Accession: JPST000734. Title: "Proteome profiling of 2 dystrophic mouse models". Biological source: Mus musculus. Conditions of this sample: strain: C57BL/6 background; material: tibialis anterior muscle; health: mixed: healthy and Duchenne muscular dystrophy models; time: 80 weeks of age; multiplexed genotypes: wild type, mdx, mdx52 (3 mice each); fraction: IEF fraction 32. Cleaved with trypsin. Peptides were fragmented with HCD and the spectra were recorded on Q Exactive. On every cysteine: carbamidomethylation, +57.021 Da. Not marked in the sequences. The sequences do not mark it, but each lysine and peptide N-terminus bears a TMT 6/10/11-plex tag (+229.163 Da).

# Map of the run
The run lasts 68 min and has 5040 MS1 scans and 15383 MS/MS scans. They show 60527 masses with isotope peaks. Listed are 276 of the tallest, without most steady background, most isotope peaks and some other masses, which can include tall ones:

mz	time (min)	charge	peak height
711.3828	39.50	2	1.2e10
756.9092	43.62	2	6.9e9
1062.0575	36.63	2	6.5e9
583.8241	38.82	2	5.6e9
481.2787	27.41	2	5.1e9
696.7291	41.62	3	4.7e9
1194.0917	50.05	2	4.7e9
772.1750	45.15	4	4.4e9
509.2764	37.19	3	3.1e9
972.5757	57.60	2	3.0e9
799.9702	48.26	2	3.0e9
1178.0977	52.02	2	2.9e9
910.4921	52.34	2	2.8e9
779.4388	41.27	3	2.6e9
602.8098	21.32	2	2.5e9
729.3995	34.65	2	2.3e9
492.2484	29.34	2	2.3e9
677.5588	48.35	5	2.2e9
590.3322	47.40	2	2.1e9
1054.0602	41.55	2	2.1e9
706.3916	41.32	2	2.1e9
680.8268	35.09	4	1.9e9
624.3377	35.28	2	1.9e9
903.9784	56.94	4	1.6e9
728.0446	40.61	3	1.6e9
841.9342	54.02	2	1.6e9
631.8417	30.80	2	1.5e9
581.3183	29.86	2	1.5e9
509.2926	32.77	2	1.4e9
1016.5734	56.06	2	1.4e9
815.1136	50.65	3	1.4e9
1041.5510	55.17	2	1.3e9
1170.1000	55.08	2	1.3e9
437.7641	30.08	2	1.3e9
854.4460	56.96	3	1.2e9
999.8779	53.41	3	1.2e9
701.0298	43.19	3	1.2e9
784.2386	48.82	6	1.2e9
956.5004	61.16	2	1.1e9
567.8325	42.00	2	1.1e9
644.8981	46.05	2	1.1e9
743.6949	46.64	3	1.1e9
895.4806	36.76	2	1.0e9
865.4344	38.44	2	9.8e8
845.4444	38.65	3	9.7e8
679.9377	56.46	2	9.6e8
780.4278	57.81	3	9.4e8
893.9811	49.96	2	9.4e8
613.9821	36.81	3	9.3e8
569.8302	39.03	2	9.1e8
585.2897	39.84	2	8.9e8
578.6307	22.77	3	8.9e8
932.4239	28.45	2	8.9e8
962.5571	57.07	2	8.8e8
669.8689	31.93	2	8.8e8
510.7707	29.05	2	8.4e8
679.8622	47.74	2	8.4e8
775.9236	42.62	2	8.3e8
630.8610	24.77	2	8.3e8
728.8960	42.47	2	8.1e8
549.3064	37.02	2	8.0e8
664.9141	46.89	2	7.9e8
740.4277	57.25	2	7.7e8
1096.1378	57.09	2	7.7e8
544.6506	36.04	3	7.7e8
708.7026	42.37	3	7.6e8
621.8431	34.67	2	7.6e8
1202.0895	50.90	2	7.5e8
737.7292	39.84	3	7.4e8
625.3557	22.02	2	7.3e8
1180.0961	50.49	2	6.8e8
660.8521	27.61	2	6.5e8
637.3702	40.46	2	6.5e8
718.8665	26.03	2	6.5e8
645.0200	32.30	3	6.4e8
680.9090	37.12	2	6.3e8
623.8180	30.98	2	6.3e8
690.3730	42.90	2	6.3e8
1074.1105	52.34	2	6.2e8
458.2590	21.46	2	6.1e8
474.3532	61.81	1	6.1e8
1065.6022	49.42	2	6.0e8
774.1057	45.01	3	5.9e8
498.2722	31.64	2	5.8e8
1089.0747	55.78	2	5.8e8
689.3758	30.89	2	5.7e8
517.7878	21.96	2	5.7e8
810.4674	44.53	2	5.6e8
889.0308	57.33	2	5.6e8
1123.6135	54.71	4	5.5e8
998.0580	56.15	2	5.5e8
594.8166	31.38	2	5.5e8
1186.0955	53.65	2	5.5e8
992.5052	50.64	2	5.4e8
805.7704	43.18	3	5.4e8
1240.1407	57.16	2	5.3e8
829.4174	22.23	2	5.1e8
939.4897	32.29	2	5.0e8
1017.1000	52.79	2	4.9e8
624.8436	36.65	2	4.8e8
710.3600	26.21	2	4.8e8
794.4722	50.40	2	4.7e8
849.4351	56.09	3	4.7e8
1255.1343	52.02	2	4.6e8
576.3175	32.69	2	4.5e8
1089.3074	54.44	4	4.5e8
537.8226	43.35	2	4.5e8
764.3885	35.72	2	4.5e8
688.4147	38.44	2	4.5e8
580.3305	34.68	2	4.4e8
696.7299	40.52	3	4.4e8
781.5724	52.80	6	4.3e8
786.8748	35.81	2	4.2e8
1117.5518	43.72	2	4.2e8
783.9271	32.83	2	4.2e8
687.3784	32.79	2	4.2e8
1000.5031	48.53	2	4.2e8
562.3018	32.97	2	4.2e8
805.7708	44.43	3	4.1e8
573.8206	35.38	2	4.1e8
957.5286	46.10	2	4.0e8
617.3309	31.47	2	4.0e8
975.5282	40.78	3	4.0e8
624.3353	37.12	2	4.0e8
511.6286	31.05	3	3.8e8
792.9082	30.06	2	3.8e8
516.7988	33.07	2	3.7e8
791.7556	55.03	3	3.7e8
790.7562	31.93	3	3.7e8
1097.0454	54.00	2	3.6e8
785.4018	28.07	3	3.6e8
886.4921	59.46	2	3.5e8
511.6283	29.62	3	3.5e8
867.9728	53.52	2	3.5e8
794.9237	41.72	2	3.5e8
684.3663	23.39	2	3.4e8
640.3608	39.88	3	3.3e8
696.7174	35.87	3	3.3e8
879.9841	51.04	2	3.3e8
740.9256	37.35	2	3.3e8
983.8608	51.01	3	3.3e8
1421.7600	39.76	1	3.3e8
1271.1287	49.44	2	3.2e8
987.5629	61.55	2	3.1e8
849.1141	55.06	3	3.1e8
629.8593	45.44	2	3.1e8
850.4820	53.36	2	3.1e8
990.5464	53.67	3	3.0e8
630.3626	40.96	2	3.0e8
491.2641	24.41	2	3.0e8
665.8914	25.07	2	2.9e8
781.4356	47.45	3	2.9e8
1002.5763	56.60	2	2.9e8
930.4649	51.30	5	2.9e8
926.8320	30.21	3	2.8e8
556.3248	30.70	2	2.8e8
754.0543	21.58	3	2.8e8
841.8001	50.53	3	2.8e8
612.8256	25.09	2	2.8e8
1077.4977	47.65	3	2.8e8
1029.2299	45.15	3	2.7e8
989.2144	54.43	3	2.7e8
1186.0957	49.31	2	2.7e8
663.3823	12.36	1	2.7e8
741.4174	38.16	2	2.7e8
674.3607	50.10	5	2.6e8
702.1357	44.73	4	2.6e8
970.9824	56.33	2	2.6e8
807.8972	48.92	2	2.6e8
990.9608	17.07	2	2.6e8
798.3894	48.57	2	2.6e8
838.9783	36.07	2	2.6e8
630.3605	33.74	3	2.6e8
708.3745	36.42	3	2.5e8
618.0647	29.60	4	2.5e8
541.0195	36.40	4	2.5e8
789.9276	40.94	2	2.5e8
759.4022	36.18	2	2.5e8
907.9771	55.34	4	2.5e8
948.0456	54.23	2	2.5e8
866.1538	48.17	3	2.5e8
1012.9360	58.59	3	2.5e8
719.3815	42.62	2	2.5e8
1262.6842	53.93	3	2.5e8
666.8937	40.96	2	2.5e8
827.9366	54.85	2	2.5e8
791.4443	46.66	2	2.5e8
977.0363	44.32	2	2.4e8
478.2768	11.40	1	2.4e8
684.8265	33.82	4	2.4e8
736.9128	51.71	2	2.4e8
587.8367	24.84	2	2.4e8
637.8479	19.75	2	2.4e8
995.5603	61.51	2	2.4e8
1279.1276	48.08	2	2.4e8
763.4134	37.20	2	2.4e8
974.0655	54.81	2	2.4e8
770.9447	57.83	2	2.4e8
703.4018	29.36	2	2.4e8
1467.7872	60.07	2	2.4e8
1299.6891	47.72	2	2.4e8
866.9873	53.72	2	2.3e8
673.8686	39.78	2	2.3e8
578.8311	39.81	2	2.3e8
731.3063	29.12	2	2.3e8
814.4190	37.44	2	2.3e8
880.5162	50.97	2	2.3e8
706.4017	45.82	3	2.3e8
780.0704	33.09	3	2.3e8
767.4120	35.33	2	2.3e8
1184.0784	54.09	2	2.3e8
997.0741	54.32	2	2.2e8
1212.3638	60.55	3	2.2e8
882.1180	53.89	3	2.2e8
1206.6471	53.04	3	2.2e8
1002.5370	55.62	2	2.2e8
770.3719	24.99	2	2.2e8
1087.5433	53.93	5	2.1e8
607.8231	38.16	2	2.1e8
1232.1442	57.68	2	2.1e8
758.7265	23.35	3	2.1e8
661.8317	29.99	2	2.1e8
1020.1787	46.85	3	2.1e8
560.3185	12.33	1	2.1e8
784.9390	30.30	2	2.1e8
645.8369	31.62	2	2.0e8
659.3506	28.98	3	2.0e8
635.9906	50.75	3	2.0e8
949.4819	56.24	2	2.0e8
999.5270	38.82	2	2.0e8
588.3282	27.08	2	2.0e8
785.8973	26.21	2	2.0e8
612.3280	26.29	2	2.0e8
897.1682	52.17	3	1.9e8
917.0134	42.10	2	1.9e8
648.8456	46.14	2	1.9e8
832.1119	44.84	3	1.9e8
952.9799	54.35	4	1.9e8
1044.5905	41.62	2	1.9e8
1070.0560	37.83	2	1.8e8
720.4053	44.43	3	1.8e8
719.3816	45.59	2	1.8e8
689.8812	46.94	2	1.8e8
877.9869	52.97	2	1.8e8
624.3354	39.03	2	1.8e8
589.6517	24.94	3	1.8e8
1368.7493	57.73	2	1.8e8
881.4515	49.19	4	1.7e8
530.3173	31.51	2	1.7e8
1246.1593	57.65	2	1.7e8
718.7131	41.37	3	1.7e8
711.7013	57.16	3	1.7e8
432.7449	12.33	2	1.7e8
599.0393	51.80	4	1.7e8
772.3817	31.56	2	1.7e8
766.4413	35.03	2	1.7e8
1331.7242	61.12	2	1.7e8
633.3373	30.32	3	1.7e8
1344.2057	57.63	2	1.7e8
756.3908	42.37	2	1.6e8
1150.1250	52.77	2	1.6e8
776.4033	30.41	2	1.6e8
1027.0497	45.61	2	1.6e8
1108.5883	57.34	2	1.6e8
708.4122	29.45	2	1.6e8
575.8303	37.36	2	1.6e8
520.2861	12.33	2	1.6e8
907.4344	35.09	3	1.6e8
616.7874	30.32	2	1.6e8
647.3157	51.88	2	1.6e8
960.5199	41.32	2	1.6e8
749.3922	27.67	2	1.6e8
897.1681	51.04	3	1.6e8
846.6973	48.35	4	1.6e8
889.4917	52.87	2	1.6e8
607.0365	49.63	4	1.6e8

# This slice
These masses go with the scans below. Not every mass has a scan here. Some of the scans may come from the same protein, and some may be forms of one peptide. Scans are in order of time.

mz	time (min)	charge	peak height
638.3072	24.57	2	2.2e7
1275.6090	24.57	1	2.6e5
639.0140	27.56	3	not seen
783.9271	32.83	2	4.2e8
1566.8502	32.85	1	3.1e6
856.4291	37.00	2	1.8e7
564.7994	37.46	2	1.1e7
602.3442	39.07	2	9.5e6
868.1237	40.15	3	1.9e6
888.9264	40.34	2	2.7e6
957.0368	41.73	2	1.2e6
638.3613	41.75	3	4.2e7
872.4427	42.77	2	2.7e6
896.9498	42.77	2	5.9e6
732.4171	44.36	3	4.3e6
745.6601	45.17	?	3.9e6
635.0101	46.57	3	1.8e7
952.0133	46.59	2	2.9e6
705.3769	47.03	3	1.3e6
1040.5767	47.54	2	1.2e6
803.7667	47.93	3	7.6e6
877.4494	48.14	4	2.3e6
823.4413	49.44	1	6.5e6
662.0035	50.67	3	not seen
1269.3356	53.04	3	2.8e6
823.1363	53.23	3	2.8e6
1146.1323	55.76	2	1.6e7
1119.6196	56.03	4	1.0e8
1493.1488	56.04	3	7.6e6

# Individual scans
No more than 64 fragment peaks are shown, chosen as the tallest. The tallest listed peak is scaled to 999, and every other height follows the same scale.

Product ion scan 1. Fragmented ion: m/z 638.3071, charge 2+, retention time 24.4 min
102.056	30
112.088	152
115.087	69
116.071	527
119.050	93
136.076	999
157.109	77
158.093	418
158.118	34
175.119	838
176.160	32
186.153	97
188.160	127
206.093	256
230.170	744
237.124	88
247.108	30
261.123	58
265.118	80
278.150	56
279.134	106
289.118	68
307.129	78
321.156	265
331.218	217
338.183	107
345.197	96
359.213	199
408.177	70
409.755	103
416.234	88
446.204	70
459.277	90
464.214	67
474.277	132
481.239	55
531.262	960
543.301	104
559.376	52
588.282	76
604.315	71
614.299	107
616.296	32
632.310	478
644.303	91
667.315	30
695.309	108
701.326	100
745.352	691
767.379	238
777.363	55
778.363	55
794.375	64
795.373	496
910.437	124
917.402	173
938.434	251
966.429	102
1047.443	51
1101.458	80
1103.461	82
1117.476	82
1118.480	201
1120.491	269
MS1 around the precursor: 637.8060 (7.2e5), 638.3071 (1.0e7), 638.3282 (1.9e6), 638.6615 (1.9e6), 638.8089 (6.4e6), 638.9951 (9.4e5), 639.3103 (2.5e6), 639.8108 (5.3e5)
Identified fragments: 175.119 is y1, 338.183 is y2, 481.239 is y3, 644.303 is y4, 745.352 is y5, 917.402 is y7, 359.213 is b1, 416.234 is b2, 531.262 is b3, 632.310 is b4, 795.373 is b5, 938.434 is b6, 157.109 is y1-H2O, 158.093 is y1-NH3, 321.156 is y2-NH3, 464.214 is y3-NH3, 614.299 is b4-H2O, 777.363 is b5-H2O, 331.218 is a1, 604.315 is a4, 767.379 is a5, 910.437 is a6, 237.124 is int. TY-CO, 247.108 is int. TY-H2O, 265.118 is int. TY, 279.134 is int. YE(me)-CO, 289.118 is int. YE(me)-H2O, 307.129 is int. YE(me), 408.177 is int. TYE(me), 102.056 is imm. E, 112.088 is imm. R-NH3, 136.076 is imm. Y, 230.170 is cleaved tag
Sequence: EGDTYE(me)YR
Certainty: fairly confident, 90%
Protein: Titin (Ttn, A2ASS6)

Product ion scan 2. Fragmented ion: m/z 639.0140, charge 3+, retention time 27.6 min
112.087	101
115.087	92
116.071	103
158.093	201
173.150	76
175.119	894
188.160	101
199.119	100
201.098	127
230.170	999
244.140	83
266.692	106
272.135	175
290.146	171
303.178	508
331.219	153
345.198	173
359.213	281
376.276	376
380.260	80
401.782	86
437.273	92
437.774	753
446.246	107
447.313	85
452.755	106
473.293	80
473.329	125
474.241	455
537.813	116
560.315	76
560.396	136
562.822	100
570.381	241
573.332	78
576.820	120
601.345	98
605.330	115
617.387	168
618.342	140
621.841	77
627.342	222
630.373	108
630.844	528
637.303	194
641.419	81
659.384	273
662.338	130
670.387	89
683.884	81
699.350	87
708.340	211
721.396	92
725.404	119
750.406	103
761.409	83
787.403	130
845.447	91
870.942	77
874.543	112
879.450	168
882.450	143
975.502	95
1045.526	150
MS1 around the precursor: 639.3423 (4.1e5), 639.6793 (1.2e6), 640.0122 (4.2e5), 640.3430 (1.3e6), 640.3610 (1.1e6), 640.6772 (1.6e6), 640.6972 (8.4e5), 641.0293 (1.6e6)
Identified fragments: 175.119 is y1, 290.146 is y2, 721.396 is y11++, 359.213 is b1, 474.241 is b2, 576.820 is b6++, 627.342 is b7++, 683.884 is b8++, 158.093 is y1-NH3, 272.135 is y2-H2O, 618.342 is b7-H2O++, 725.404 is b9-H2O++, 761.409 is b10-NH3++, 331.219 is a1, 446.246 is a2, 112.087 is imm. R-NH3, 230.170 is cleaved tag
Sequence: EDKGTYTITASN(deam)R
Certainty: confident, 98%
Protein: Titin (Ttn, A2ASS6)

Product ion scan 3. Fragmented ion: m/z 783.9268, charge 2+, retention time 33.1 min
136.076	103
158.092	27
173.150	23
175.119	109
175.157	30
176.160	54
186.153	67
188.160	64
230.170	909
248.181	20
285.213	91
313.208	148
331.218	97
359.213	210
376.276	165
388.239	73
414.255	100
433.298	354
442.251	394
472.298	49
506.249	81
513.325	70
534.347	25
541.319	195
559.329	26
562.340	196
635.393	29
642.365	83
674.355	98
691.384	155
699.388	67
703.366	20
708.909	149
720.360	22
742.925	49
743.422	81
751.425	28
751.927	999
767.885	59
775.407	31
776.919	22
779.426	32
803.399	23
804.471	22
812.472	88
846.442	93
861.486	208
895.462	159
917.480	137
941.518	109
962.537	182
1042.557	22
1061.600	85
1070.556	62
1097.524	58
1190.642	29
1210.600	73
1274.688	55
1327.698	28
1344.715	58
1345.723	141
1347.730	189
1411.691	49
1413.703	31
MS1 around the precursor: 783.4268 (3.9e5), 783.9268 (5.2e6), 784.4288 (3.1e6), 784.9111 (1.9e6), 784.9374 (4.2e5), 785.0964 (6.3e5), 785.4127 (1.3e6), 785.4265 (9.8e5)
Identified fragments: 376.276 is y1, 433.298 is y2, 562.340 is y3, 691.384 is y4, 804.471 is y5, 861.486 is y6, 962.537 is y7, 1061.600 is y8, 1190.642 is y9, 506.249 is b2, 674.355 is y4-NH3, 442.251 is b2-CH4SO, 541.319 is b3-CH4SO, 642.365 is b4-CH4SO, 699.388 is b5-CH4SO, 812.472 is b6-CH4SO, 941.518 is b7-CH4SO, 1070.556 is b8-CH4SO, 751.927 is precursor-CH4SO++, 775.407 is precursor-NH3++, 230.170 is cleaved tag
Sequence: M(ox)EVTGLEEGK
Certainty: confident, 99%
Protein: Titin (Ttn, A2ASS6)

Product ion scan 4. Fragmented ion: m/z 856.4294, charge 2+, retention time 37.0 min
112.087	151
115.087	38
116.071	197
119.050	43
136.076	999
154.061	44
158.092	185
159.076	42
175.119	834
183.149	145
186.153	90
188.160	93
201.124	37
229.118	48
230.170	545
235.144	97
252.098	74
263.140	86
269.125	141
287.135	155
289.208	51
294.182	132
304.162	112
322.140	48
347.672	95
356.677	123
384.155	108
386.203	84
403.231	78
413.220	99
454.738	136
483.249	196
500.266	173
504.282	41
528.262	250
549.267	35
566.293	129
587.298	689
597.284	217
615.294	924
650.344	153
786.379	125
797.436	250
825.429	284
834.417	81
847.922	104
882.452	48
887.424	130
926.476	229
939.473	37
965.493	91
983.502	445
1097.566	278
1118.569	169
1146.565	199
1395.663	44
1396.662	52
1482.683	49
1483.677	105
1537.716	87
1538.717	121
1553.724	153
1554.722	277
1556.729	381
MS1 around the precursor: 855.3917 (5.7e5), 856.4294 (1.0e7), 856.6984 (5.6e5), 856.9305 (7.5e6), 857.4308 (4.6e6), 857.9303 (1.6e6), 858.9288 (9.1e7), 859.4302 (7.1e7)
Identified fragments: 175.119 is y1, 304.162 is y2, 403.231 is y3, 566.293 is y4, 786.379 is y6, 887.424 is y7, 1097.566 is y9, 1395.663 is y13, 528.262 is b4, 615.294 is b5, 825.429 is b7, 926.476 is b8, 983.502 is b9, 1146.565 is b10, 158.092 is y1-NH3, 287.135 is y2-NH3, 386.203 is y3-NH3, 549.267 is y4-NH3, 597.284 is b5-H2O, 965.493 is b9-H2O, 289.208 is a1, 500.266 is a4, 587.298 is a5, 797.436 is a7, 1118.569 is a10, 847.922 is precursor-NH3++, 159.076 is int. TG, 201.124 is int. VE-CO, 229.118 is int. VE, 235.144 is int. YV-CO, 263.140 is int. YV, 322.140 is int. TGY, 384.155 is int. GYY, 112.087 is imm. R-NH3, 136.076 is imm. Y, 230.170 is cleaved tag, 1396.662 is y13 13C
Sequence: SD(-h2o)GGSPITGYYVER
Certainty: leaning, 70%
Other candidates: S(-h2o)DGGSPITGYYVER - doubtful, 15%
Too few site-determining ions to place the modification firmly.
Protein: Titin (Ttn, A2ASS6)

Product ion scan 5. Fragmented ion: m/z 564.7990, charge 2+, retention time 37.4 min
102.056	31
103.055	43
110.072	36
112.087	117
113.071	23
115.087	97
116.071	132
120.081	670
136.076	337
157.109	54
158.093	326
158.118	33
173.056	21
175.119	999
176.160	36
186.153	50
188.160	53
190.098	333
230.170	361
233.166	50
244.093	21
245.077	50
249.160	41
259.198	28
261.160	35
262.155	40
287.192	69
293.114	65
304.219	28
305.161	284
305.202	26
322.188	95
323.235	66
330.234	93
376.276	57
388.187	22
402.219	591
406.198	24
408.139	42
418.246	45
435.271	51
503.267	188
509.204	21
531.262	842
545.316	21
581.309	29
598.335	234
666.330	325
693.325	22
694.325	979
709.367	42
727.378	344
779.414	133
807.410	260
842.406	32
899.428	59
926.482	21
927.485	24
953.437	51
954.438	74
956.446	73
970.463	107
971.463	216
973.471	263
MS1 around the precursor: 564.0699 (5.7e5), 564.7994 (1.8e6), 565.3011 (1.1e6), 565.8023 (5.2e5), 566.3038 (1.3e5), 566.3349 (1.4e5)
Identified fragments: 175.119 is y1, 322.188 is y2, 435.271 is y3, 598.335 is y4, 727.378 is y5, 842.406 is y6, 287.192 is b1, 402.219 is b2, 531.262 is b3, 694.325 is b4, 807.410 is b5, 157.109 is y1-H2O, 158.093 is y1-NH3, 305.161 is y2-NH3, 418.246 is y3-NH3, 581.309 is y4-NH3, 709.367 is y5-H2O, 259.198 is a1, 503.267 is a3, 666.330 is a4, 779.414 is a5, 233.166 is int. IF-CO, 245.077 is int. N(deam)E, 261.160 is int. IF, 293.114 is int. EY, 388.187 is int. EYI-H2O, 406.198 is int. EYI, 408.139 is int. N(deam)EY, 102.056 is imm. E, 112.087 is imm. R-NH3, 120.081 is imm. F, 136.076 is imm. Y, 230.170 is cleaved tag
Sequence: GN(deam)EYIFR
Certainty: tentative, 50%
Other candidates: GN(deam)EYLFR - tentative, 50%
I/L variants: identical fragment masses.
Protein: Titin (Ttn, A2ASS6)

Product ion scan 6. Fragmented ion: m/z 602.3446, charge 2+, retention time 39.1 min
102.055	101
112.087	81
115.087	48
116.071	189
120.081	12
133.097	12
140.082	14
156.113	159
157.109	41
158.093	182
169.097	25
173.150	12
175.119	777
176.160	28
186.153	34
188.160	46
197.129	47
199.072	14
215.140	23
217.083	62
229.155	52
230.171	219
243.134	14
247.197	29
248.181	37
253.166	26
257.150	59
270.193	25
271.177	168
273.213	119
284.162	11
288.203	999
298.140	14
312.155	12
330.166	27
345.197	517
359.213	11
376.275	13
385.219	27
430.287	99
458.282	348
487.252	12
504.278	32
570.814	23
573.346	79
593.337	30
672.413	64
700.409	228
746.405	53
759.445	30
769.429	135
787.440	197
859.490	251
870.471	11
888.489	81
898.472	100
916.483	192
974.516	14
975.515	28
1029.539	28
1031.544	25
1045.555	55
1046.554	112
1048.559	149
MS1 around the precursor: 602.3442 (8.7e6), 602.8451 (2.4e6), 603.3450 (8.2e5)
Identified fragments: 175.119 is y1, 288.203 is y2, 504.278 is y4, 746.405 is y6, 859.490 is y7, 345.197 is b1, 458.282 is b2, 700.409 is b4, 787.440 is b5, 916.483 is b6, 157.109 is y1-H2O, 158.093 is y1-NH3, 270.193 is y2-H2O, 271.177 is y2-NH3, 487.252 is y4-NH3, 769.429 is b5-H2O, 898.472 is b6-H2O, 430.287 is a2, 573.346 is a3, 672.413 is a4, 759.445 is a5, 888.489 is a6, 593.337 is precursor-H2O++, 199.072 is int. SE-H2O, 215.140 is int. E(me)V-CO, 217.083 is int. SE, 229.155 is int. LE(me)-CO, 243.134 is int. E(me)V, 257.150 is int. LE(me), 312.155 is int. E(me)VS-H2O, 330.166 is int. E(me)VS, 102.055 is imm. E, 112.087 is imm. R-NH3, 230.171 is cleaved tag
Sequence: DLE(me)VSEIR
Certainty: fairly confident, 90%
Protein: Titin (Ttn, A2ASS6)

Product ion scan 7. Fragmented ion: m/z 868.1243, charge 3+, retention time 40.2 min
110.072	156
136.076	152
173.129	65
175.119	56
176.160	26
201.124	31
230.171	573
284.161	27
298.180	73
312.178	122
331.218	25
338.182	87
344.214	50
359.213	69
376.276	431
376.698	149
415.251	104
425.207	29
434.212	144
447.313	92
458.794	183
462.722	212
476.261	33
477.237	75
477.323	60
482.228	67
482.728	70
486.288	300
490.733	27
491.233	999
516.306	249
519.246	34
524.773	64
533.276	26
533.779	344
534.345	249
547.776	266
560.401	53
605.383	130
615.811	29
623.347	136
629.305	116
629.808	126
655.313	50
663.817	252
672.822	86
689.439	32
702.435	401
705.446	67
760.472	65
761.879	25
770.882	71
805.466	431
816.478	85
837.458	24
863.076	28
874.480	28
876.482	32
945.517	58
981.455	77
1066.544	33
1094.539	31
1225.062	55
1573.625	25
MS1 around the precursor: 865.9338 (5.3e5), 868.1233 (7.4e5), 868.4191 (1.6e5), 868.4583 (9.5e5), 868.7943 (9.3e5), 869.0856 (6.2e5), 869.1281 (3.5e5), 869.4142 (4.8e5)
Identified fragments: 376.276 is y1, 477.323 is y2, 534.345 is y3, 605.383 is y4, 702.435 is y5, 816.478 is y6, 945.517 is y7, 344.214 is b1, 415.251 is b2, 486.288 is b3, 623.347 is b4, 312.178 is b4++, 376.698 is b5++, 434.212 is b6++, 462.722 is b7++, 981.455 is b8, 491.233 is b8++, 1094.539 is b9, 547.776 is b9++, 629.305 is b10++, 672.822 is b11++, 425.207 is b6-H2O++, 482.228 is b8-H2O++, 663.817 is b11-H2O++, 770.882 is b13-H2O++, 1066.544 is a9, 173.129 is int. SL-CO, 201.124 is int. SL, 110.072 is imm. H, 136.076 is imm. Y, 230.171 is cleaved tag, 482.728 is b8-H2O++ 13C, 629.808 is b10++ 13C
Sequence: NAAHEDGGIYSLTVENPAGTK
Certainty: confident, 99%
Protein: Titin (Ttn, A2ASS6)

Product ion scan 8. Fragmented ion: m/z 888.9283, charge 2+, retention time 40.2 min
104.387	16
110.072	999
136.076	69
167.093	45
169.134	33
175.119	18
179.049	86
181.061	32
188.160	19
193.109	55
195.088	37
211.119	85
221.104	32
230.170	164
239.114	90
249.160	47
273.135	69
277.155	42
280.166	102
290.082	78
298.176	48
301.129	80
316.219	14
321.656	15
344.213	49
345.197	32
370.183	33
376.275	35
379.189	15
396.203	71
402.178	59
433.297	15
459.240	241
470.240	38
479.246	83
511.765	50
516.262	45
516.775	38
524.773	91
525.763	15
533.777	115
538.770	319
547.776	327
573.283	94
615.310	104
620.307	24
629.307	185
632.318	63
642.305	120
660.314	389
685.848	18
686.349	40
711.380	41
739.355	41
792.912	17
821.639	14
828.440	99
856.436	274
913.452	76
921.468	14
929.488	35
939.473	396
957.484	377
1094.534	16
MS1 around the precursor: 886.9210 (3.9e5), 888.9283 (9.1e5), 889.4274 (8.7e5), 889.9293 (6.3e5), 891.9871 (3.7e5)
Identified fragments: 179.049 is y1, 344.213 is b1, 459.240 is b2, 516.262 is b3, 573.283 is b4, 660.314 is b5, 856.436 is b7, 957.484 is b8, 1094.534 is b9, 547.776 is b9++, 629.307 is b10++, 685.848 is b11++, 290.082 is y2-H2O, 642.305 is b5-H2O, 739.355 is b6-H2O, 939.473 is b8-H2O, 538.770 is b9-H2O++, 620.307 is b10-H2O++, 316.219 is a1, 632.318 is a5, 828.440 is a7, 929.488 is a8, 211.119 is int. TH-CO, 221.104 is int. TH-H2O, 239.114 is int. TH, 249.160 is int. YI-CO, 273.135 is int. HY-CO, 277.155 is int. YI, 280.166 is int. PVT-H2O, 298.176 is int. PVT, 301.129 is int. HY, 402.178 is int. THY, 711.380 is int. PVTHYI, 110.072 is imm. H, 136.076 is imm. Y, 230.170 is cleaved tag
Sequence: NDGGSPVTHYIVEC
Certainty: confident, 99%
Protein: Titin (Ttn, A2ASS6)

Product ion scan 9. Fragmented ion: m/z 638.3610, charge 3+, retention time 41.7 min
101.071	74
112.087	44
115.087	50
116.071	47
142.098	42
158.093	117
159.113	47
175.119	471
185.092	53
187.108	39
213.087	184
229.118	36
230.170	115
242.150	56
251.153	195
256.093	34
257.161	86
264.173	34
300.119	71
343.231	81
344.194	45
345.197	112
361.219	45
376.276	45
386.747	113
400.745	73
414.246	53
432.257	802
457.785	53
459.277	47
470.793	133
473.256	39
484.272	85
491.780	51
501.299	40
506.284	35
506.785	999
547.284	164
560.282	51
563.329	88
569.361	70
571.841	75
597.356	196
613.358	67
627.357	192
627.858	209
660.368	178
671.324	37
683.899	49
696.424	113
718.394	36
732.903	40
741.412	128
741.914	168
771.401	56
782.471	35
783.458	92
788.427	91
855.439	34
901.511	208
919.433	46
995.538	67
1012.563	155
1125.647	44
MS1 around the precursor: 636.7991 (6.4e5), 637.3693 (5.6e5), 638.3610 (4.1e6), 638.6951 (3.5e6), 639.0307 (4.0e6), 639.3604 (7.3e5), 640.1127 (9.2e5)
Identified fragments: 175.119 is y1, 361.219 is y3, 432.257 is y4, 547.284 is y5, 660.368 is y6, 788.427 is y7, 901.511 is y8, 345.197 is b1, 501.299 is b2, 251.153 is b2++, 400.745 is b5++, 1012.563 is b7, 506.785 is b7++, 1125.647 is b8, 563.329 is b8++, 627.357 is b9++, 683.899 is b10++, 741.412 is b11++, 158.093 is y1-NH3, 257.161 is y2-NH3, 344.194 is y3-NH3, 414.246 is y4-H2O, 771.401 is y7-NH3, 484.272 is b2-NH3, 242.150 is b2-H2O++, 597.356 is b3-NH3, 696.424 is b4-NH3, 782.471 is b5-H2O, 783.458 is b5-NH3, 995.538 is b7-NH3, 732.903 is b11-NH3++, 159.113 is int. VS-CO, 185.092 is int. SP, 187.108 is int. VS, 213.087 is int. PD, 229.118 is int. DL, 300.119 is int. SPD, 101.071 is imm. Q, 112.087 is imm. R-NH3, 230.170 is cleaved tag, 627.858 is b9++ 13C, 741.914 is b11++ 13C
Sequence: DRIVSPDLQLDASVR
Certainty: confident, 99%
Protein: Titin (Ttn, A2ASS6)

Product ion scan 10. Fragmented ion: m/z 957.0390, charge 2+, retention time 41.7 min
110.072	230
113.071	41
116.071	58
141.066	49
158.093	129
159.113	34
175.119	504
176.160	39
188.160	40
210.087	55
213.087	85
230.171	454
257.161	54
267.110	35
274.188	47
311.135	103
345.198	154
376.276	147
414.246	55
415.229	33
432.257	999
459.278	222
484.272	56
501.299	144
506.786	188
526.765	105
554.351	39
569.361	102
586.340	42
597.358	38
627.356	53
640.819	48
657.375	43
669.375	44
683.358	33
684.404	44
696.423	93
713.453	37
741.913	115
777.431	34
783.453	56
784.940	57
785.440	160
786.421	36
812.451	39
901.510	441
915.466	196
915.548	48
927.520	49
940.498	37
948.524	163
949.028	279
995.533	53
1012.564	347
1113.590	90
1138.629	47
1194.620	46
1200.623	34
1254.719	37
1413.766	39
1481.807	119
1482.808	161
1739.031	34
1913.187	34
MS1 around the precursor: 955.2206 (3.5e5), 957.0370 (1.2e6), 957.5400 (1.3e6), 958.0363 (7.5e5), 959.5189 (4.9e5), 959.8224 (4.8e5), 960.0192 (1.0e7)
Same neutral mass as scan 9, at another charge and at about the same time. Recurring here: scan 9's b1, b2, b7, b7++, b9++, y1, y4 and y8.
Identified fragments: 175.119 is y1, 274.188 is y2, 432.257 is y4, 901.510 is y8, 1113.590 is y10, 1200.623 is y11, 784.940 is y14++, 345.198 is b1, 501.299 is b2, 713.453 is b4, 1012.564 is b7, 506.786 is b7++, 627.356 is b9++, 1481.807 is b11, 158.093 is y1-NH3, 257.161 is y2-NH3, 414.246 is y4-H2O, 415.229 is y4-NH3, 484.272 is b2-NH3, 597.358 is b3-NH3, 696.423 is b4-NH3, 783.453 is b5-NH3, 995.533 is b7-NH3, 948.524 is precursor-NH3++, 213.087 is int. PD, 230.171 is cleaved tag, 949.028 is precursor-NH3++ 13C, 1482.808 is b11 13C
Sequence: DRIVSPDLQLDASVR
Certainty: confident, 99%
Protein: Titin (Ttn, A2ASS6)

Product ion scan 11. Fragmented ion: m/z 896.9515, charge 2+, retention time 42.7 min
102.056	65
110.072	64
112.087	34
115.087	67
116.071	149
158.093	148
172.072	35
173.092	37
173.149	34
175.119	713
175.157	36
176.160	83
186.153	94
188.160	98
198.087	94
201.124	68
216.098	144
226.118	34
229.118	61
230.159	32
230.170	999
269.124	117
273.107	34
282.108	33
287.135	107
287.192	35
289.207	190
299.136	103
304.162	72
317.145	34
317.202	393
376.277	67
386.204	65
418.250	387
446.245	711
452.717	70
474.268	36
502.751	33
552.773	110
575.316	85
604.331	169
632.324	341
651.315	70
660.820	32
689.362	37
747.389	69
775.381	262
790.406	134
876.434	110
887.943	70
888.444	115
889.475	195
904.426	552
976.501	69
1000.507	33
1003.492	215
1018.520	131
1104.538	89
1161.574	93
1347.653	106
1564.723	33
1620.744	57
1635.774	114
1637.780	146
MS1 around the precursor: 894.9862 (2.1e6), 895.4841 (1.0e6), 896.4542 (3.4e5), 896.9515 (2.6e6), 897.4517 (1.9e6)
Identified fragments: 175.119 is y1, 304.162 is y2, 474.268 is y4, 575.316 is y5, 689.362 is y6, 790.406 is y7, 889.475 is y8, 1018.520 is y9, 1161.574 is y10, 1347.653 is y11, 317.202 is b1, 446.245 is b2, 632.324 is b3, 775.381 is b4, 904.426 is b5, 1003.492 is b6, 1104.538 is b7, 158.093 is y1-NH3, 287.135 is y2-NH3, 386.204 is y3-NH3, 1000.507 is y9-H2O, 289.207 is a1, 418.250 is a2, 604.331 is a3, 747.389 is a4, 876.434 is a5, 887.943 is precursor-H2O++, 888.444 is precursor-NH3++, 173.092 is int. TA, 198.087 is int. TN-H2O, 201.124 is int. VT, 216.098 is int. TN, 229.118 is int. EV, 273.107 is int. E(me)E, 299.136 is int. TNT-H2O, 317.145 is int. TNT, 102.056 is imm. E, 112.087 is imm. R-NH3, 230.170 is cleaved tag
Sequence: SEWE(me)EVTNTAVER
Certainty: fairly confident, 90%
Protein: Titin (Ttn, A2ASS6)

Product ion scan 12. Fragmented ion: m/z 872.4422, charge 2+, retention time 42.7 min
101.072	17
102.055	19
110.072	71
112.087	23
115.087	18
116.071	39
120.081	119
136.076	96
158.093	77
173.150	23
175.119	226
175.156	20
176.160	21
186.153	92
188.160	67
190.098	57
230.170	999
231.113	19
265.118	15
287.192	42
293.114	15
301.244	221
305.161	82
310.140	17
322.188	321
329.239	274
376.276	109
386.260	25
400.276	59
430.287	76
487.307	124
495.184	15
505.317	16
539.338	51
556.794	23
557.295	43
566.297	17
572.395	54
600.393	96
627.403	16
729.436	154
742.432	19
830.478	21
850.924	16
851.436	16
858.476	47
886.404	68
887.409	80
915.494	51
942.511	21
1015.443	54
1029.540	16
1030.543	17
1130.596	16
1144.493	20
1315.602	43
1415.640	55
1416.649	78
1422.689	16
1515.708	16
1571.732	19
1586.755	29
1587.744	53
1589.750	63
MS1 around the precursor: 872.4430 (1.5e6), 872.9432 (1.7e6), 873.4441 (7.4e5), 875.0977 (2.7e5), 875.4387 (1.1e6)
Identified fragments: 175.119 is y1, 322.188 is y2, 886.404 is y7, 1015.443 is y8, 1144.493 is y9, 1415.640 is y12, 329.239 is b1, 430.287 is b2, 487.307 is b3, 600.393 is b4, 729.436 is b5, 858.476 is b6, 915.494 is b7, 1029.540 is b8, 1130.596 is b9, 1422.689 is b11, 158.093 is y1-NH3, 305.161 is y2-NH3, 301.244 is a1, 572.395 is a4, 830.478 is a6, 265.118 is int. TY, 293.114 is int. YE, 102.055 is imm. E, 112.087 is imm. R-NH3, 120.081 is imm. F, 136.076 is imm. Y, 230.170 is cleaved tag, 1030.543 is b8 13C, 1416.649 is y12 13C
Sequence: VTGLQ(deam)EGNTYEFR
Certainty: confident, 99%
Protein: Titin (Ttn, A2ASS6)

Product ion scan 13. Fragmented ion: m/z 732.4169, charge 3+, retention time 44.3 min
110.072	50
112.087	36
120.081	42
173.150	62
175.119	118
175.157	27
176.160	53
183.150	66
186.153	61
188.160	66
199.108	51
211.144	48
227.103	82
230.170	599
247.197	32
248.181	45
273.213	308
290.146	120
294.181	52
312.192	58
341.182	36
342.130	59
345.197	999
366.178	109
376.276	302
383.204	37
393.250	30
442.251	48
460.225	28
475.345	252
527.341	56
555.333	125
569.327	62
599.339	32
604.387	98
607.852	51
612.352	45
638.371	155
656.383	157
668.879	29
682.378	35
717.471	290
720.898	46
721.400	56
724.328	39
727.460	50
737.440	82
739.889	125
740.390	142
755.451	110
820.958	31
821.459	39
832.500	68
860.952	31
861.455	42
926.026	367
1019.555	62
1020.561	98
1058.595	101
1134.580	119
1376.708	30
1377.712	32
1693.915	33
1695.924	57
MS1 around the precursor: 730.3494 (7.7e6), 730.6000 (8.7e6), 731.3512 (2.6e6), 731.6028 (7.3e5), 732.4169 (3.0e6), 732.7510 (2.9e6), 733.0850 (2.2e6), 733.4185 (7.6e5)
Identified fragments: 376.276 is y1, 475.345 is y2, 604.387 is y3, 717.471 is y4, 832.500 is y5, 1058.595 is y7, 607.852 is y8++, 720.898 is y10++, 820.958 is y12++, 926.026 is y14++, 345.197 is b1, 442.251 is b2, 555.333 is b3, 656.383 is b4, 755.451 is b5, 569.327 is b8++, 682.378 is b10++, 739.889 is b11++, 860.952 is b13++, 294.181 is y3-NH3++, 599.339 is y8-NH3++, 638.371 is b4-H2O, 737.440 is b5-H2O, 527.341 is a3, 727.460 is a5, 183.150 is int. PI-CO, 199.108 is int. PE-CO, 211.144 is int. PI, 227.103 is int. PE, 312.192 is int. PIT, 342.130 is int. PED, 383.204 is int. PER, 724.328 is int. PERPED, 112.087 is imm. R-NH3, 230.170 is cleaved tag, 721.400 is y10++ 13C, 740.390 is b11++ 13C, 821.459 is y12++ 13C, 861.455 is b13++ 13C
Sequence: DPITVPERPEDLEVK
Certainty: confident, 99%
Protein: Titin (Ttn, A2ASS6)

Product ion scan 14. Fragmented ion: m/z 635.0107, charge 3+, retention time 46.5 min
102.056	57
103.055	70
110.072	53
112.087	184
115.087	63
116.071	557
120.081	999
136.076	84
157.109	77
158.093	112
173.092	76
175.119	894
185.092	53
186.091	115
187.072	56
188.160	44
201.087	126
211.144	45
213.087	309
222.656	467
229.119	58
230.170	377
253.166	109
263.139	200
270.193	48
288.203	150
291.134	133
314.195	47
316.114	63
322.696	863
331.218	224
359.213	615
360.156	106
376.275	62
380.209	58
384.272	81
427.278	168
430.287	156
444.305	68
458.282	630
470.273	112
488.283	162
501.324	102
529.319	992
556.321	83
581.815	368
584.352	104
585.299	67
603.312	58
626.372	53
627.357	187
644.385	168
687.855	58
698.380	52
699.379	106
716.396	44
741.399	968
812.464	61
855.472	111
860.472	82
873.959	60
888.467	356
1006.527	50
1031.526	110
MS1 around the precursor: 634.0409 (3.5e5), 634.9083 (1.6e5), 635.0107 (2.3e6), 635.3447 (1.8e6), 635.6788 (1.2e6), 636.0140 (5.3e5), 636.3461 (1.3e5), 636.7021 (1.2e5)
Identified fragments: 175.119 is y1, 331.218 is y2, 444.305 is y3, 222.656 is y3++, 644.385 is y5, 322.696 is y5++, 380.209 is y6++, 581.815 is y9++, 687.855 is y11++, 359.213 is b1, 458.282 is b2, 529.319 is b3, 626.372 is b4, 741.399 is b5, 888.467 is b6, 1031.526 is b7, 157.109 is y1-H2O, 158.093 is y1-NH3, 314.195 is y2-NH3, 427.278 is y3-NH3, 556.321 is y4-NH3, 627.357 is y5-NH3, 855.472 is y7-NH3, 430.287 is a2, 501.324 is a3, 860.472 is a6, 173.092 is int. AE-CO, 185.092 is int. PD-CO, 187.072 is int. DA, 201.087 is int. AE, 213.087 is int. PD, 229.119 is int. LD, 263.139 is int. FE(me)-CO, 270.193 is int. LR, 291.134 is int. FE(me), 316.114 is int. DAE, 360.156 is int. PDF, 470.273 is int. AELR, 102.056 is imm. E, 112.087 is imm. R-NH3, 120.081 is imm. F, 230.170 is cleaved tag
Sequence: EVAPDFE(me)LDAELRR
Certainty: fairly confident, 90%
Protein: Titin (Ttn, A2ASS6)

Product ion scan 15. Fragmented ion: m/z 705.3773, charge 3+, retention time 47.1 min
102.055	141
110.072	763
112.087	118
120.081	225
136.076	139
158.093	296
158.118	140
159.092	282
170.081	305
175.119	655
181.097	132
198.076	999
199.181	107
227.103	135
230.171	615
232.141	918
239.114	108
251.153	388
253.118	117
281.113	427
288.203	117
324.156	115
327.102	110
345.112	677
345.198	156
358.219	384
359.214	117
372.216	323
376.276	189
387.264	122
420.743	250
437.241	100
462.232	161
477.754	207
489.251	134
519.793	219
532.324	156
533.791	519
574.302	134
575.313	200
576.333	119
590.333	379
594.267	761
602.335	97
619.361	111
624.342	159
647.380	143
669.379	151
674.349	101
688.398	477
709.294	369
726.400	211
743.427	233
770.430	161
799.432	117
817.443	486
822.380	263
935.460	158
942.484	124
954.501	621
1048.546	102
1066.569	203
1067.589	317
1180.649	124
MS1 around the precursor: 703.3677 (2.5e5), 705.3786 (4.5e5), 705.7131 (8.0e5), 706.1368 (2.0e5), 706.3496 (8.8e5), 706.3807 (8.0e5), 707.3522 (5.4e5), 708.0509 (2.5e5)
Identified fragments: 175.119 is y1, 594.267 is y5, 709.294 is y6, 822.380 is y7, 935.460 is y8, 1048.546 is y9, 345.198 is b1, 251.153 is b2++, 743.427 is b4, 372.216 is b4++, 420.743 is b5++, 1066.569 is b7, 533.791 is b7++, 590.333 is b8++, 158.093 is y1-NH3, 726.400 is b4-NH3, 324.156 is int. EPP, 437.241 is int. LEPP, 102.055 is imm. E, 112.087 is imm. R-NH3, 230.171 is cleaved tag
Sequence: DRLEPPELILDANM(diox)AR
Certainty: fairly confident, 85%
Protein: Titin (Ttn, A2ASS6)

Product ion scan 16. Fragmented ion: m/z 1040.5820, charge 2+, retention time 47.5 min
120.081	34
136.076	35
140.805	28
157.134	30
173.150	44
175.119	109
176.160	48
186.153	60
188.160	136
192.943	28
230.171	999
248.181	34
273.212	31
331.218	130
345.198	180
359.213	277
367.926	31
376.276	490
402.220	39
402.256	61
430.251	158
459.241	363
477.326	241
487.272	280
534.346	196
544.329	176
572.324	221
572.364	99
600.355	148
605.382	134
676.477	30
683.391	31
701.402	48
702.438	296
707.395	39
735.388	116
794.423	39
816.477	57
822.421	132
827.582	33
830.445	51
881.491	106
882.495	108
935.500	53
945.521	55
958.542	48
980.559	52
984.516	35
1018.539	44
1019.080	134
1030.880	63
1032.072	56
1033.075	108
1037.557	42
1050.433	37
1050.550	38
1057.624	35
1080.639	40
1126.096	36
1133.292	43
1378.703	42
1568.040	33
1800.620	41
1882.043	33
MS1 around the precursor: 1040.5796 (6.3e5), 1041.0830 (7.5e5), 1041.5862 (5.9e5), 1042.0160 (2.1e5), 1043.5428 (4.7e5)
Compared with scan 7, the neutral mass is about 522.20 Da lighter. The peaks in common include scan 7's y1, y2, y3, y4, y5, y6 and y7. Moved by the same mass: that scan's b9 to 572.324 (b4 here).
Identified fragments: 376.276 is y1, 477.326 is y2, 534.346 is y3, 605.382 is y4, 702.438 is y5, 816.477 is y6, 945.521 is y7, 345.198 is b1, 402.220 is b2, 459.241 is b3, 572.324 is b4, 735.388 is b5, 822.421 is b6, 935.500 is b7, 1378.703 is b11, 1018.539 is b8-H2O, 544.329 is a4, 707.395 is a5, 794.423 is a6, 136.076 is imm. Y, 230.171 is cleaved tag
Sequence: DGGIYSLTVENPAGTK
Certainty: fairly confident, 90%
Protein: Titin (Ttn, A2ASS6)

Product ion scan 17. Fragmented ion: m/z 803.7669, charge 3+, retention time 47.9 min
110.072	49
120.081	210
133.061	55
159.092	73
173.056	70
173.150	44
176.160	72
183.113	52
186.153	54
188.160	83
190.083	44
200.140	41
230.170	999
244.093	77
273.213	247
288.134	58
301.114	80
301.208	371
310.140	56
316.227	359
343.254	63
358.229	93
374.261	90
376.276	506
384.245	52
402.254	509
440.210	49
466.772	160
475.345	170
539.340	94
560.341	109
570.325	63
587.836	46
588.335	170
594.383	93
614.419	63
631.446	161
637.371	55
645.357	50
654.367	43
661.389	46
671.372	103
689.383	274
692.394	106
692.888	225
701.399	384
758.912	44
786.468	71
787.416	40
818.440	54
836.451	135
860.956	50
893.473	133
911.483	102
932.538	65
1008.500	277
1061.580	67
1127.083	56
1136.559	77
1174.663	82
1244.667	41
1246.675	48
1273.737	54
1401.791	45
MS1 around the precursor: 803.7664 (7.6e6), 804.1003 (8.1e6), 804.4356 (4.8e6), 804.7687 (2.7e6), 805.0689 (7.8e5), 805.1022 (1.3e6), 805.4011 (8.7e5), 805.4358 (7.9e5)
Identified fragments: 376.276 is y1, 475.345 is y2, 631.446 is y3, 316.227 is y3++, 932.538 is y6, 466.772 is y6++, 1061.580 is y7, 1174.663 is y8, 587.836 is y8++, 1273.737 is y9, 637.371 is y9++, 1401.791 is y10, 701.399 is y10++, 758.912 is y11++, 787.416 is y12++, 860.956 is y13++, 911.483 is y14++, 301.208 is b1, 402.254 is b2, 588.335 is b3, 689.383 is b4, 836.451 is b5, 893.473 is b6, 1008.500 is b7, 1136.559 is b8, 614.419 is y3-NH3, 786.468 is y5-NH3, 692.394 is y10-H2O++, 692.888 is y10-NH3++, 384.245 is b2-H2O, 570.325 is b3-H2O, 671.372 is b4-H2O, 818.440 is b5-H2O, 273.213 is a1, 374.261 is a2, 560.341 is a3, 661.389 is a4, 173.056 is int. GD, 244.093 is int. DQ, 288.134 is int. TW, 301.114 is int. GDQ, 120.081 is imm. F, 159.092 is imm. W, 230.170 is cleaved tag
Sequence: ATWTFGDQVLEEGDRVK
Certainty: confident, 99%
Protein: Titin (Ttn, A2ASS6)

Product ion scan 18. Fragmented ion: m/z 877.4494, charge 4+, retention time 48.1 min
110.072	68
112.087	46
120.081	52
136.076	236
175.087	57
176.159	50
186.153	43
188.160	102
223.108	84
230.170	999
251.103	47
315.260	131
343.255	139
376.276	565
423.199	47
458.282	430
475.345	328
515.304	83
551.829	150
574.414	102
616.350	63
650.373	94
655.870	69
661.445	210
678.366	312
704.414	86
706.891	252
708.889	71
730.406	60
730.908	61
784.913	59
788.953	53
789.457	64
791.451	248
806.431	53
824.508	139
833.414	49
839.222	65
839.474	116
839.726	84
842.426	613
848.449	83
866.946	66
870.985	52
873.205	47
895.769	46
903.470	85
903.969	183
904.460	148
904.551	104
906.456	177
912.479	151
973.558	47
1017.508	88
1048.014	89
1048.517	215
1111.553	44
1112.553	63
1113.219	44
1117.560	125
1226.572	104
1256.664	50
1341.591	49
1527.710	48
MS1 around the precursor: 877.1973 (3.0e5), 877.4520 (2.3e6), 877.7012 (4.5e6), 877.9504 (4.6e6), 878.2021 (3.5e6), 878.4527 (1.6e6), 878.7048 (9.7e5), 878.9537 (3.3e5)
Identified fragments: 376.276 is y1, 475.345 is y2, 574.414 is y3, 661.445 is y4, 824.508 is y5, 1256.664 is y8, 706.891 is y9++, 848.449 is y12++, 912.479 is y13++, 343.255 is b1, 458.282 is b2, 515.304 is b3, 678.366 is b4, 791.451 is b5, 655.870 is b9++, 784.913 is b11++, 842.426 is b12++, 906.456 is b13++, 1048.014 is b16++, 903.470 is y13-H2O++, 903.969 is y13-NH3++, 973.558 is b7-H2O, 833.414 is b12-H2O++, 1117.560 is b17-NH3++, 315.260 is a1, 650.373 is a4, 223.108 is int. SY-CO, 251.103 is int. SY, 112.087 is imm. R-NH3, 136.076 is imm. Y, 230.170 is cleaved tag, 1048.517 is b16++ 13C
Sequence: IDGYIISYREEDQPADRW(ox)TEYSVVK
Certainty: leaning, 70%
Protein: Titin (Ttn, A2ASS6), if the peptide is right

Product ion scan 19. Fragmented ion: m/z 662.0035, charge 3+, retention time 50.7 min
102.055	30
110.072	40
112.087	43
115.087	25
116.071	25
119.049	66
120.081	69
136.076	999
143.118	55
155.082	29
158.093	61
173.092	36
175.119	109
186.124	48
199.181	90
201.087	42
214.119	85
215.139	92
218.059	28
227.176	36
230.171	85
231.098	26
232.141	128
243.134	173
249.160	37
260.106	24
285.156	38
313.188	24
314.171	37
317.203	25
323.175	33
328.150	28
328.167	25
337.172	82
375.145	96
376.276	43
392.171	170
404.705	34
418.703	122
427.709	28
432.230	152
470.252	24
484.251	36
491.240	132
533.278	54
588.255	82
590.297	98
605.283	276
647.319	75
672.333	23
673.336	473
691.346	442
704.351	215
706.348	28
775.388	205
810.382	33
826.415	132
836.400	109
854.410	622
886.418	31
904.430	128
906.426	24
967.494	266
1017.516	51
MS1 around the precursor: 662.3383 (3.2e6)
Identified fragments: 175.119 is y1, 232.141 is y2, 392.171 is y3, 491.240 is y4, 605.283 is y5, 704.351 is y6, 775.388 is y7, 904.430 is y8, 1017.516 is y9, 317.203 is b1, 432.230 is b2, 533.278 is b3, 590.297 is b4, 691.346 is b5, 854.410 is b6, 967.494 is b7, 158.093 is y1-NH3, 375.145 is y3-NH3, 588.255 is y5-NH3, 886.418 is y8-H2O, 673.336 is b5-H2O, 836.400 is b6-H2O, 826.415 is a6, 173.092 is int. EA-CO, 186.124 is int. VN-CO, 199.181 is int. II-CO, 201.087 is int. EA, 214.119 is int. VN, 215.139 is int. IE-CO, 218.059 is int. CG, 227.176 is int. II, 243.134 is int. IE, 260.106 is int. VC, 285.156 is int. AVN, 313.188 is int. VNV, 314.171 is int. IEA, 102.055 is imm. E, 112.087 is imm. R-NH3, 136.076 is imm. Y, 230.171 is cleaved tag
Sequence: SDTGTYIIEAVNVCGR
Certainty: confident, 99%
Protein: Titin (Ttn, A2ASS6)

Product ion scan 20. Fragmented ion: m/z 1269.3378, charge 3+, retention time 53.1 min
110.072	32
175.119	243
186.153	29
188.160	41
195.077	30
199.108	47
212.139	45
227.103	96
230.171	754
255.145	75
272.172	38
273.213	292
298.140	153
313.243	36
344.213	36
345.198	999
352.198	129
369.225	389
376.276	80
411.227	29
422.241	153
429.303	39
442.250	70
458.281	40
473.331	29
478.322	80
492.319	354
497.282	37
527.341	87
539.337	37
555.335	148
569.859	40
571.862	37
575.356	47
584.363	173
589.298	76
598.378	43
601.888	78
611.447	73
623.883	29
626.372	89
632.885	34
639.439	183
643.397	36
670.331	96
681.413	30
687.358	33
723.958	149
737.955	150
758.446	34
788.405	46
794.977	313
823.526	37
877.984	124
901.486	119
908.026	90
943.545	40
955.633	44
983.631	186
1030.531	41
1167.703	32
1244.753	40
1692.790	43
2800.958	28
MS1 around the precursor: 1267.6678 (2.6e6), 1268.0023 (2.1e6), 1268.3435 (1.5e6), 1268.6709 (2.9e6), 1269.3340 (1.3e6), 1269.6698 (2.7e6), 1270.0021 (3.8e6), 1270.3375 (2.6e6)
Identified fragments: 175.119 is y1, 272.172 is y2, 369.225 is y3, 497.282 is y4, 687.358 is y5, 788.405 is y6, 901.486 is y7, 1030.531 is y8, 1692.790 is y14, 345.198 is b1, 442.250 is b2, 555.335 is b3, 626.372 is b4, 983.631 is b5, 492.319 is b5++, 584.363 is b7++, 632.885 is b8++, 681.413 is b9++, 737.955 is b10++, 794.977 is b11++, 908.026 is b13++, 943.545 is b14++, 255.145 is y2-NH3, 352.198 is y3-NH3, 670.331 is y5-NH3, 575.356 is b7-H2O++, 623.883 is b8-H2O++, 527.341 is a3, 598.378 is a4, 955.633 is a5, 199.108 is int. PE-CO, 227.103 is int. PE, 298.140 is int. PEA, 411.227 is int. PEAI, 422.241 is int. PPIN, 429.303 is int. AK, 639.439 is int. PIAK, 823.526 is int. PIAKPS, 230.171 is cleaved tag
Sequence: DPIAKPSPPINPEAIDTTCNSVELTW(kyn)QPPR
Certainty: fairly confident, 90%
Protein: Titin (Ttn, A2ASS6)

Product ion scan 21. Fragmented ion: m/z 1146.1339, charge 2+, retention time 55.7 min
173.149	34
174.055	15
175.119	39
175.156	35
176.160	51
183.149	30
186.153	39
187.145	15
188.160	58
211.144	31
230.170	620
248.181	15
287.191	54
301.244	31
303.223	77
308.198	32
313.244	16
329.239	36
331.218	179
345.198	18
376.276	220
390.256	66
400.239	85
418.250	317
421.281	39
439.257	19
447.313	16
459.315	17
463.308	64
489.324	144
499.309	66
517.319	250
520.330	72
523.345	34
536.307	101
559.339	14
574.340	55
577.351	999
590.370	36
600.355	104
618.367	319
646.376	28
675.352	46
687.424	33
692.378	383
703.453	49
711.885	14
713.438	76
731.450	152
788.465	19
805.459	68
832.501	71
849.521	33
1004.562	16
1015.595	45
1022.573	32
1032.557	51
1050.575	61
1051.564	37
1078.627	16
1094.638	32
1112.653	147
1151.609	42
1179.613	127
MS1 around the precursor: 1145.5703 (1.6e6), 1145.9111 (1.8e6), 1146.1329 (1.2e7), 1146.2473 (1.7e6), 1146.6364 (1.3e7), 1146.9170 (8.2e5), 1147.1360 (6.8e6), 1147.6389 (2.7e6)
Identified fragments: 376.276 is y1, 463.308 is y2, 520.330 is y3, 577.351 is y4, 692.378 is y5, 805.459 is y6, 1015.595 is y8, 1112.653 is y9, 331.218 is b1, 418.250 is b2, 517.319 is b3, 618.367 is b4, 731.450 is b5, 832.501 is b6, 1050.575 is b7, 1179.613 is b8, 559.339 is y4-H2O, 675.352 is y5-NH3, 1094.638 is y9-H2O, 400.239 is b2-H2O, 499.309 is b3-H2O, 600.355 is b4-H2O, 713.438 is b5-H2O, 1032.557 is b7-H2O, 303.223 is a1, 390.256 is a2, 489.324 is a3, 590.370 is a4, 703.453 is a5, 1022.573 is a7, 1151.609 is a8, 183.149 is int. PL-CO, 211.144 is int. PL, 308.198 is int. PPL, 421.281 is int. PPLL, 439.257 is int. PLLD, 536.307 is int. PPLLD, 230.170 is cleaved tag
Sequence: TSVTLTW(diox)EPPLLDGGSK
Certainty: fairly confident, 90%
Protein: Titin (Ttn, A2ASS6)

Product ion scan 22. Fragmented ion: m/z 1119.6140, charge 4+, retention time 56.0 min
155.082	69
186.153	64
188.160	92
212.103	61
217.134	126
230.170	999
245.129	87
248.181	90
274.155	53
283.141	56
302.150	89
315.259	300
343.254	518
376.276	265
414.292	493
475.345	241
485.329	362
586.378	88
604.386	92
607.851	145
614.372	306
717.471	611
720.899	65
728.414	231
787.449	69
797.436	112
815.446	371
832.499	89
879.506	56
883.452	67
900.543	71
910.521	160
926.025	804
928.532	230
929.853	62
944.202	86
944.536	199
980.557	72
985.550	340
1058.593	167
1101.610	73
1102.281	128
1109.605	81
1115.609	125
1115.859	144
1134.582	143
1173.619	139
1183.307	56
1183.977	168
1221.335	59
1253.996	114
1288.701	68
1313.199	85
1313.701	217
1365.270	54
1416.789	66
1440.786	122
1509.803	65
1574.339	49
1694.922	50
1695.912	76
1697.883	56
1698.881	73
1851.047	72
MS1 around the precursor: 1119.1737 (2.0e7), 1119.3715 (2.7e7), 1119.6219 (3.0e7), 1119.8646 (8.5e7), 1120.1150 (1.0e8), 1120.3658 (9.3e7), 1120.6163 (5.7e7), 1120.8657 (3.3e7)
Compared with scan 13, the neutral mass is about 2280.20 Da heavier. Recurring here: scan 13's y2, y3, y4, y5, y7, y8++, y10++ and y14++.
Identified fragments: 376.276 is y1, 475.345 is y2, 604.386 is y3, 717.471 is y4, 832.499 is y5, 1058.593 is y7, 607.851 is y8++, 1440.786 is y10, 720.899 is y10++, 1851.047 is y14, 926.025 is y14++, 1365.270 is y22++, 910.521 is y22+++, 944.202 is y23+++, 1101.610 is y27+++, 1183.307 is y30+++, 343.254 is b1, 414.292 is b2, 485.329 is b3, 614.372 is b4, 728.414 is b5, 815.446 is b6, 928.532 is b7, 985.550 is b8, 1173.619 is b10, 1313.199 is b23++, 586.378 is y3-H2O, 797.436 is b6-H2O, 1509.803 is b27-NH3++, 315.259 is a1, 787.449 is a6, 155.082 is int. GP, 212.103 is int. PN, 217.134 is int. PF-CO, 245.129 is int. PF, 283.141 is int. PNA, 302.150 is int. GPF, 230.170 is cleaved tag, 944.536 is y23+++ 13C, 1313.701 is b23++ 13C
Sequence: IAAENSIGMGPFVETPNALVIRDPITVPERPEDLEVK
Certainty: confident, 99%
Protein: Titin (Ttn, A2ASS6)

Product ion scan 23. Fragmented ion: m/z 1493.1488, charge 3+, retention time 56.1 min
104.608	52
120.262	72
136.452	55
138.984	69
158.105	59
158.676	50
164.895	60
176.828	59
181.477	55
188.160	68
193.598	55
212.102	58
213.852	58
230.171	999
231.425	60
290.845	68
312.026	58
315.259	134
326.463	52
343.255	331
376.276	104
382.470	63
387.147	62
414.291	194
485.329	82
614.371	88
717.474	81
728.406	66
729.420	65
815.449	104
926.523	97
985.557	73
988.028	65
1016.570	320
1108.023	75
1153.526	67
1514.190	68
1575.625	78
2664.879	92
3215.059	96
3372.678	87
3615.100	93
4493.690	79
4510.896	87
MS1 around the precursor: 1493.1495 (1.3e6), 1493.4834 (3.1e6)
Identified fragments: 376.276 is y1, 717.474 is y4, 343.255 is b1, 414.291 is b2, 485.329 is b3, 614.371 is b4, 815.449 is b6, 985.557 is b8, 315.259 is a1, 230.171 is cleaved tag
Sequence: IAAENSIGMGPFVETPNALVIRDPITVPERPEDLEVK selected as M+2
Certainty: leaning, 80%
Other candidates: IAAENSIGMGPFVETPN(deam)ALVIRDPITVPERPEDLEVK selected as M+1 - doubtful, 10%
Either deamidation, or the instrument picked a heavier isotope.
Protein: Titin (Ttn, A2ASS6)

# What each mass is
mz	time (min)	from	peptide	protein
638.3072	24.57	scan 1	EGDTYE(me)YR	Ttn
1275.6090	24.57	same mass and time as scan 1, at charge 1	EGDTYE(me)YR	Ttn
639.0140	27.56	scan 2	EDKGTYTITASN(deam)R	Ttn
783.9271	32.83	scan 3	M(ox)EVTGLEEGK	Ttn
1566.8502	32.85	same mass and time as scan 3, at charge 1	M(ox)EVTGLEEGK	Ttn
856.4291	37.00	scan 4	SD(-h2o)GGSPITGYYVER (site uncertain)	Ttn
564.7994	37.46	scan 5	GN(deam)EYIFR (I or L uncertain)	Ttn
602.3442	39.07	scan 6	DLE(me)VSEIR	Ttn
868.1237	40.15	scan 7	NAAHEDGGIYSLTVENPAGTK	Ttn
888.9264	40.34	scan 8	NDGGSPVTHYIVEC	Ttn
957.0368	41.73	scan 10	DRIVSPDLQLDASVR	Ttn
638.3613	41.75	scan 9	DRIVSPDLQLDASVR	Ttn
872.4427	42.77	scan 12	VTGLQ(deam)EGNTYEFR	Ttn
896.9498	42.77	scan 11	SEWE(me)EVTNTAVER	Ttn
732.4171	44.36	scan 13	DPITVPERPEDLEVK	Ttn
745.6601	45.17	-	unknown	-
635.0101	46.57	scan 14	EVAPDFE(me)LDAELRR	Ttn
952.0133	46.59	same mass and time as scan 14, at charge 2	EVAPDFE(me)LDAELRR	Ttn
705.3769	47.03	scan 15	DRLEPPELILDANM(diox)AR	Ttn
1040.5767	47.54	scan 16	DGGIYSLTVENPAGTK	Ttn
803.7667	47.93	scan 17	ATWTFGDQVLEEGDRVK	Ttn
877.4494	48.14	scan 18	IDGYIISYREEDQPADRW(ox)TEYSVVK (uncertain)	Ttn, if the peptide is right
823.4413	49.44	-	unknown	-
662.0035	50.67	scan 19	SDTGTYIIEAVNVCGR	Ttn
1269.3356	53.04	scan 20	DPIAKPSPPINPEAIDTTCNSVELTW(kyn)QPPR	Ttn
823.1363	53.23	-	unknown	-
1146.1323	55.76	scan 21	TSVTLTW(diox)EPPLLDGGSK	Ttn
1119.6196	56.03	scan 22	IAAENSIGMGPFVETPNALVIRDPITVPERPEDLEVK	Ttn
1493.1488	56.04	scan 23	IAAENSIGMGPFVETPNALVIRDPITVPERPEDLEVK selected as M+2 (uncertain)	Ttn

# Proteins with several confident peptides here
- Scans 1, 2, 3, 4, 5, 6, 7, 8, 9, 10, 11, 12, 13, 14, 15, 16, 17, 19, 20, 21, 22 and 23: 20 peptides of Titin (Ttn, A2ASS6). These scans cover residues 15215-15231, 15435-15444, 15545-15560, 17259-17271, 17333-17345, 17826-17839, 18306-18320, 18479-18515, 18572-18579, 18897-18926, 19000-19015, 19067-19087, 19104-19111, 19518-19531, 20152-20158, 22422-22434, 22560-22573 and 23755-23771 of its 35213 residues. Scan 18 may belong here too.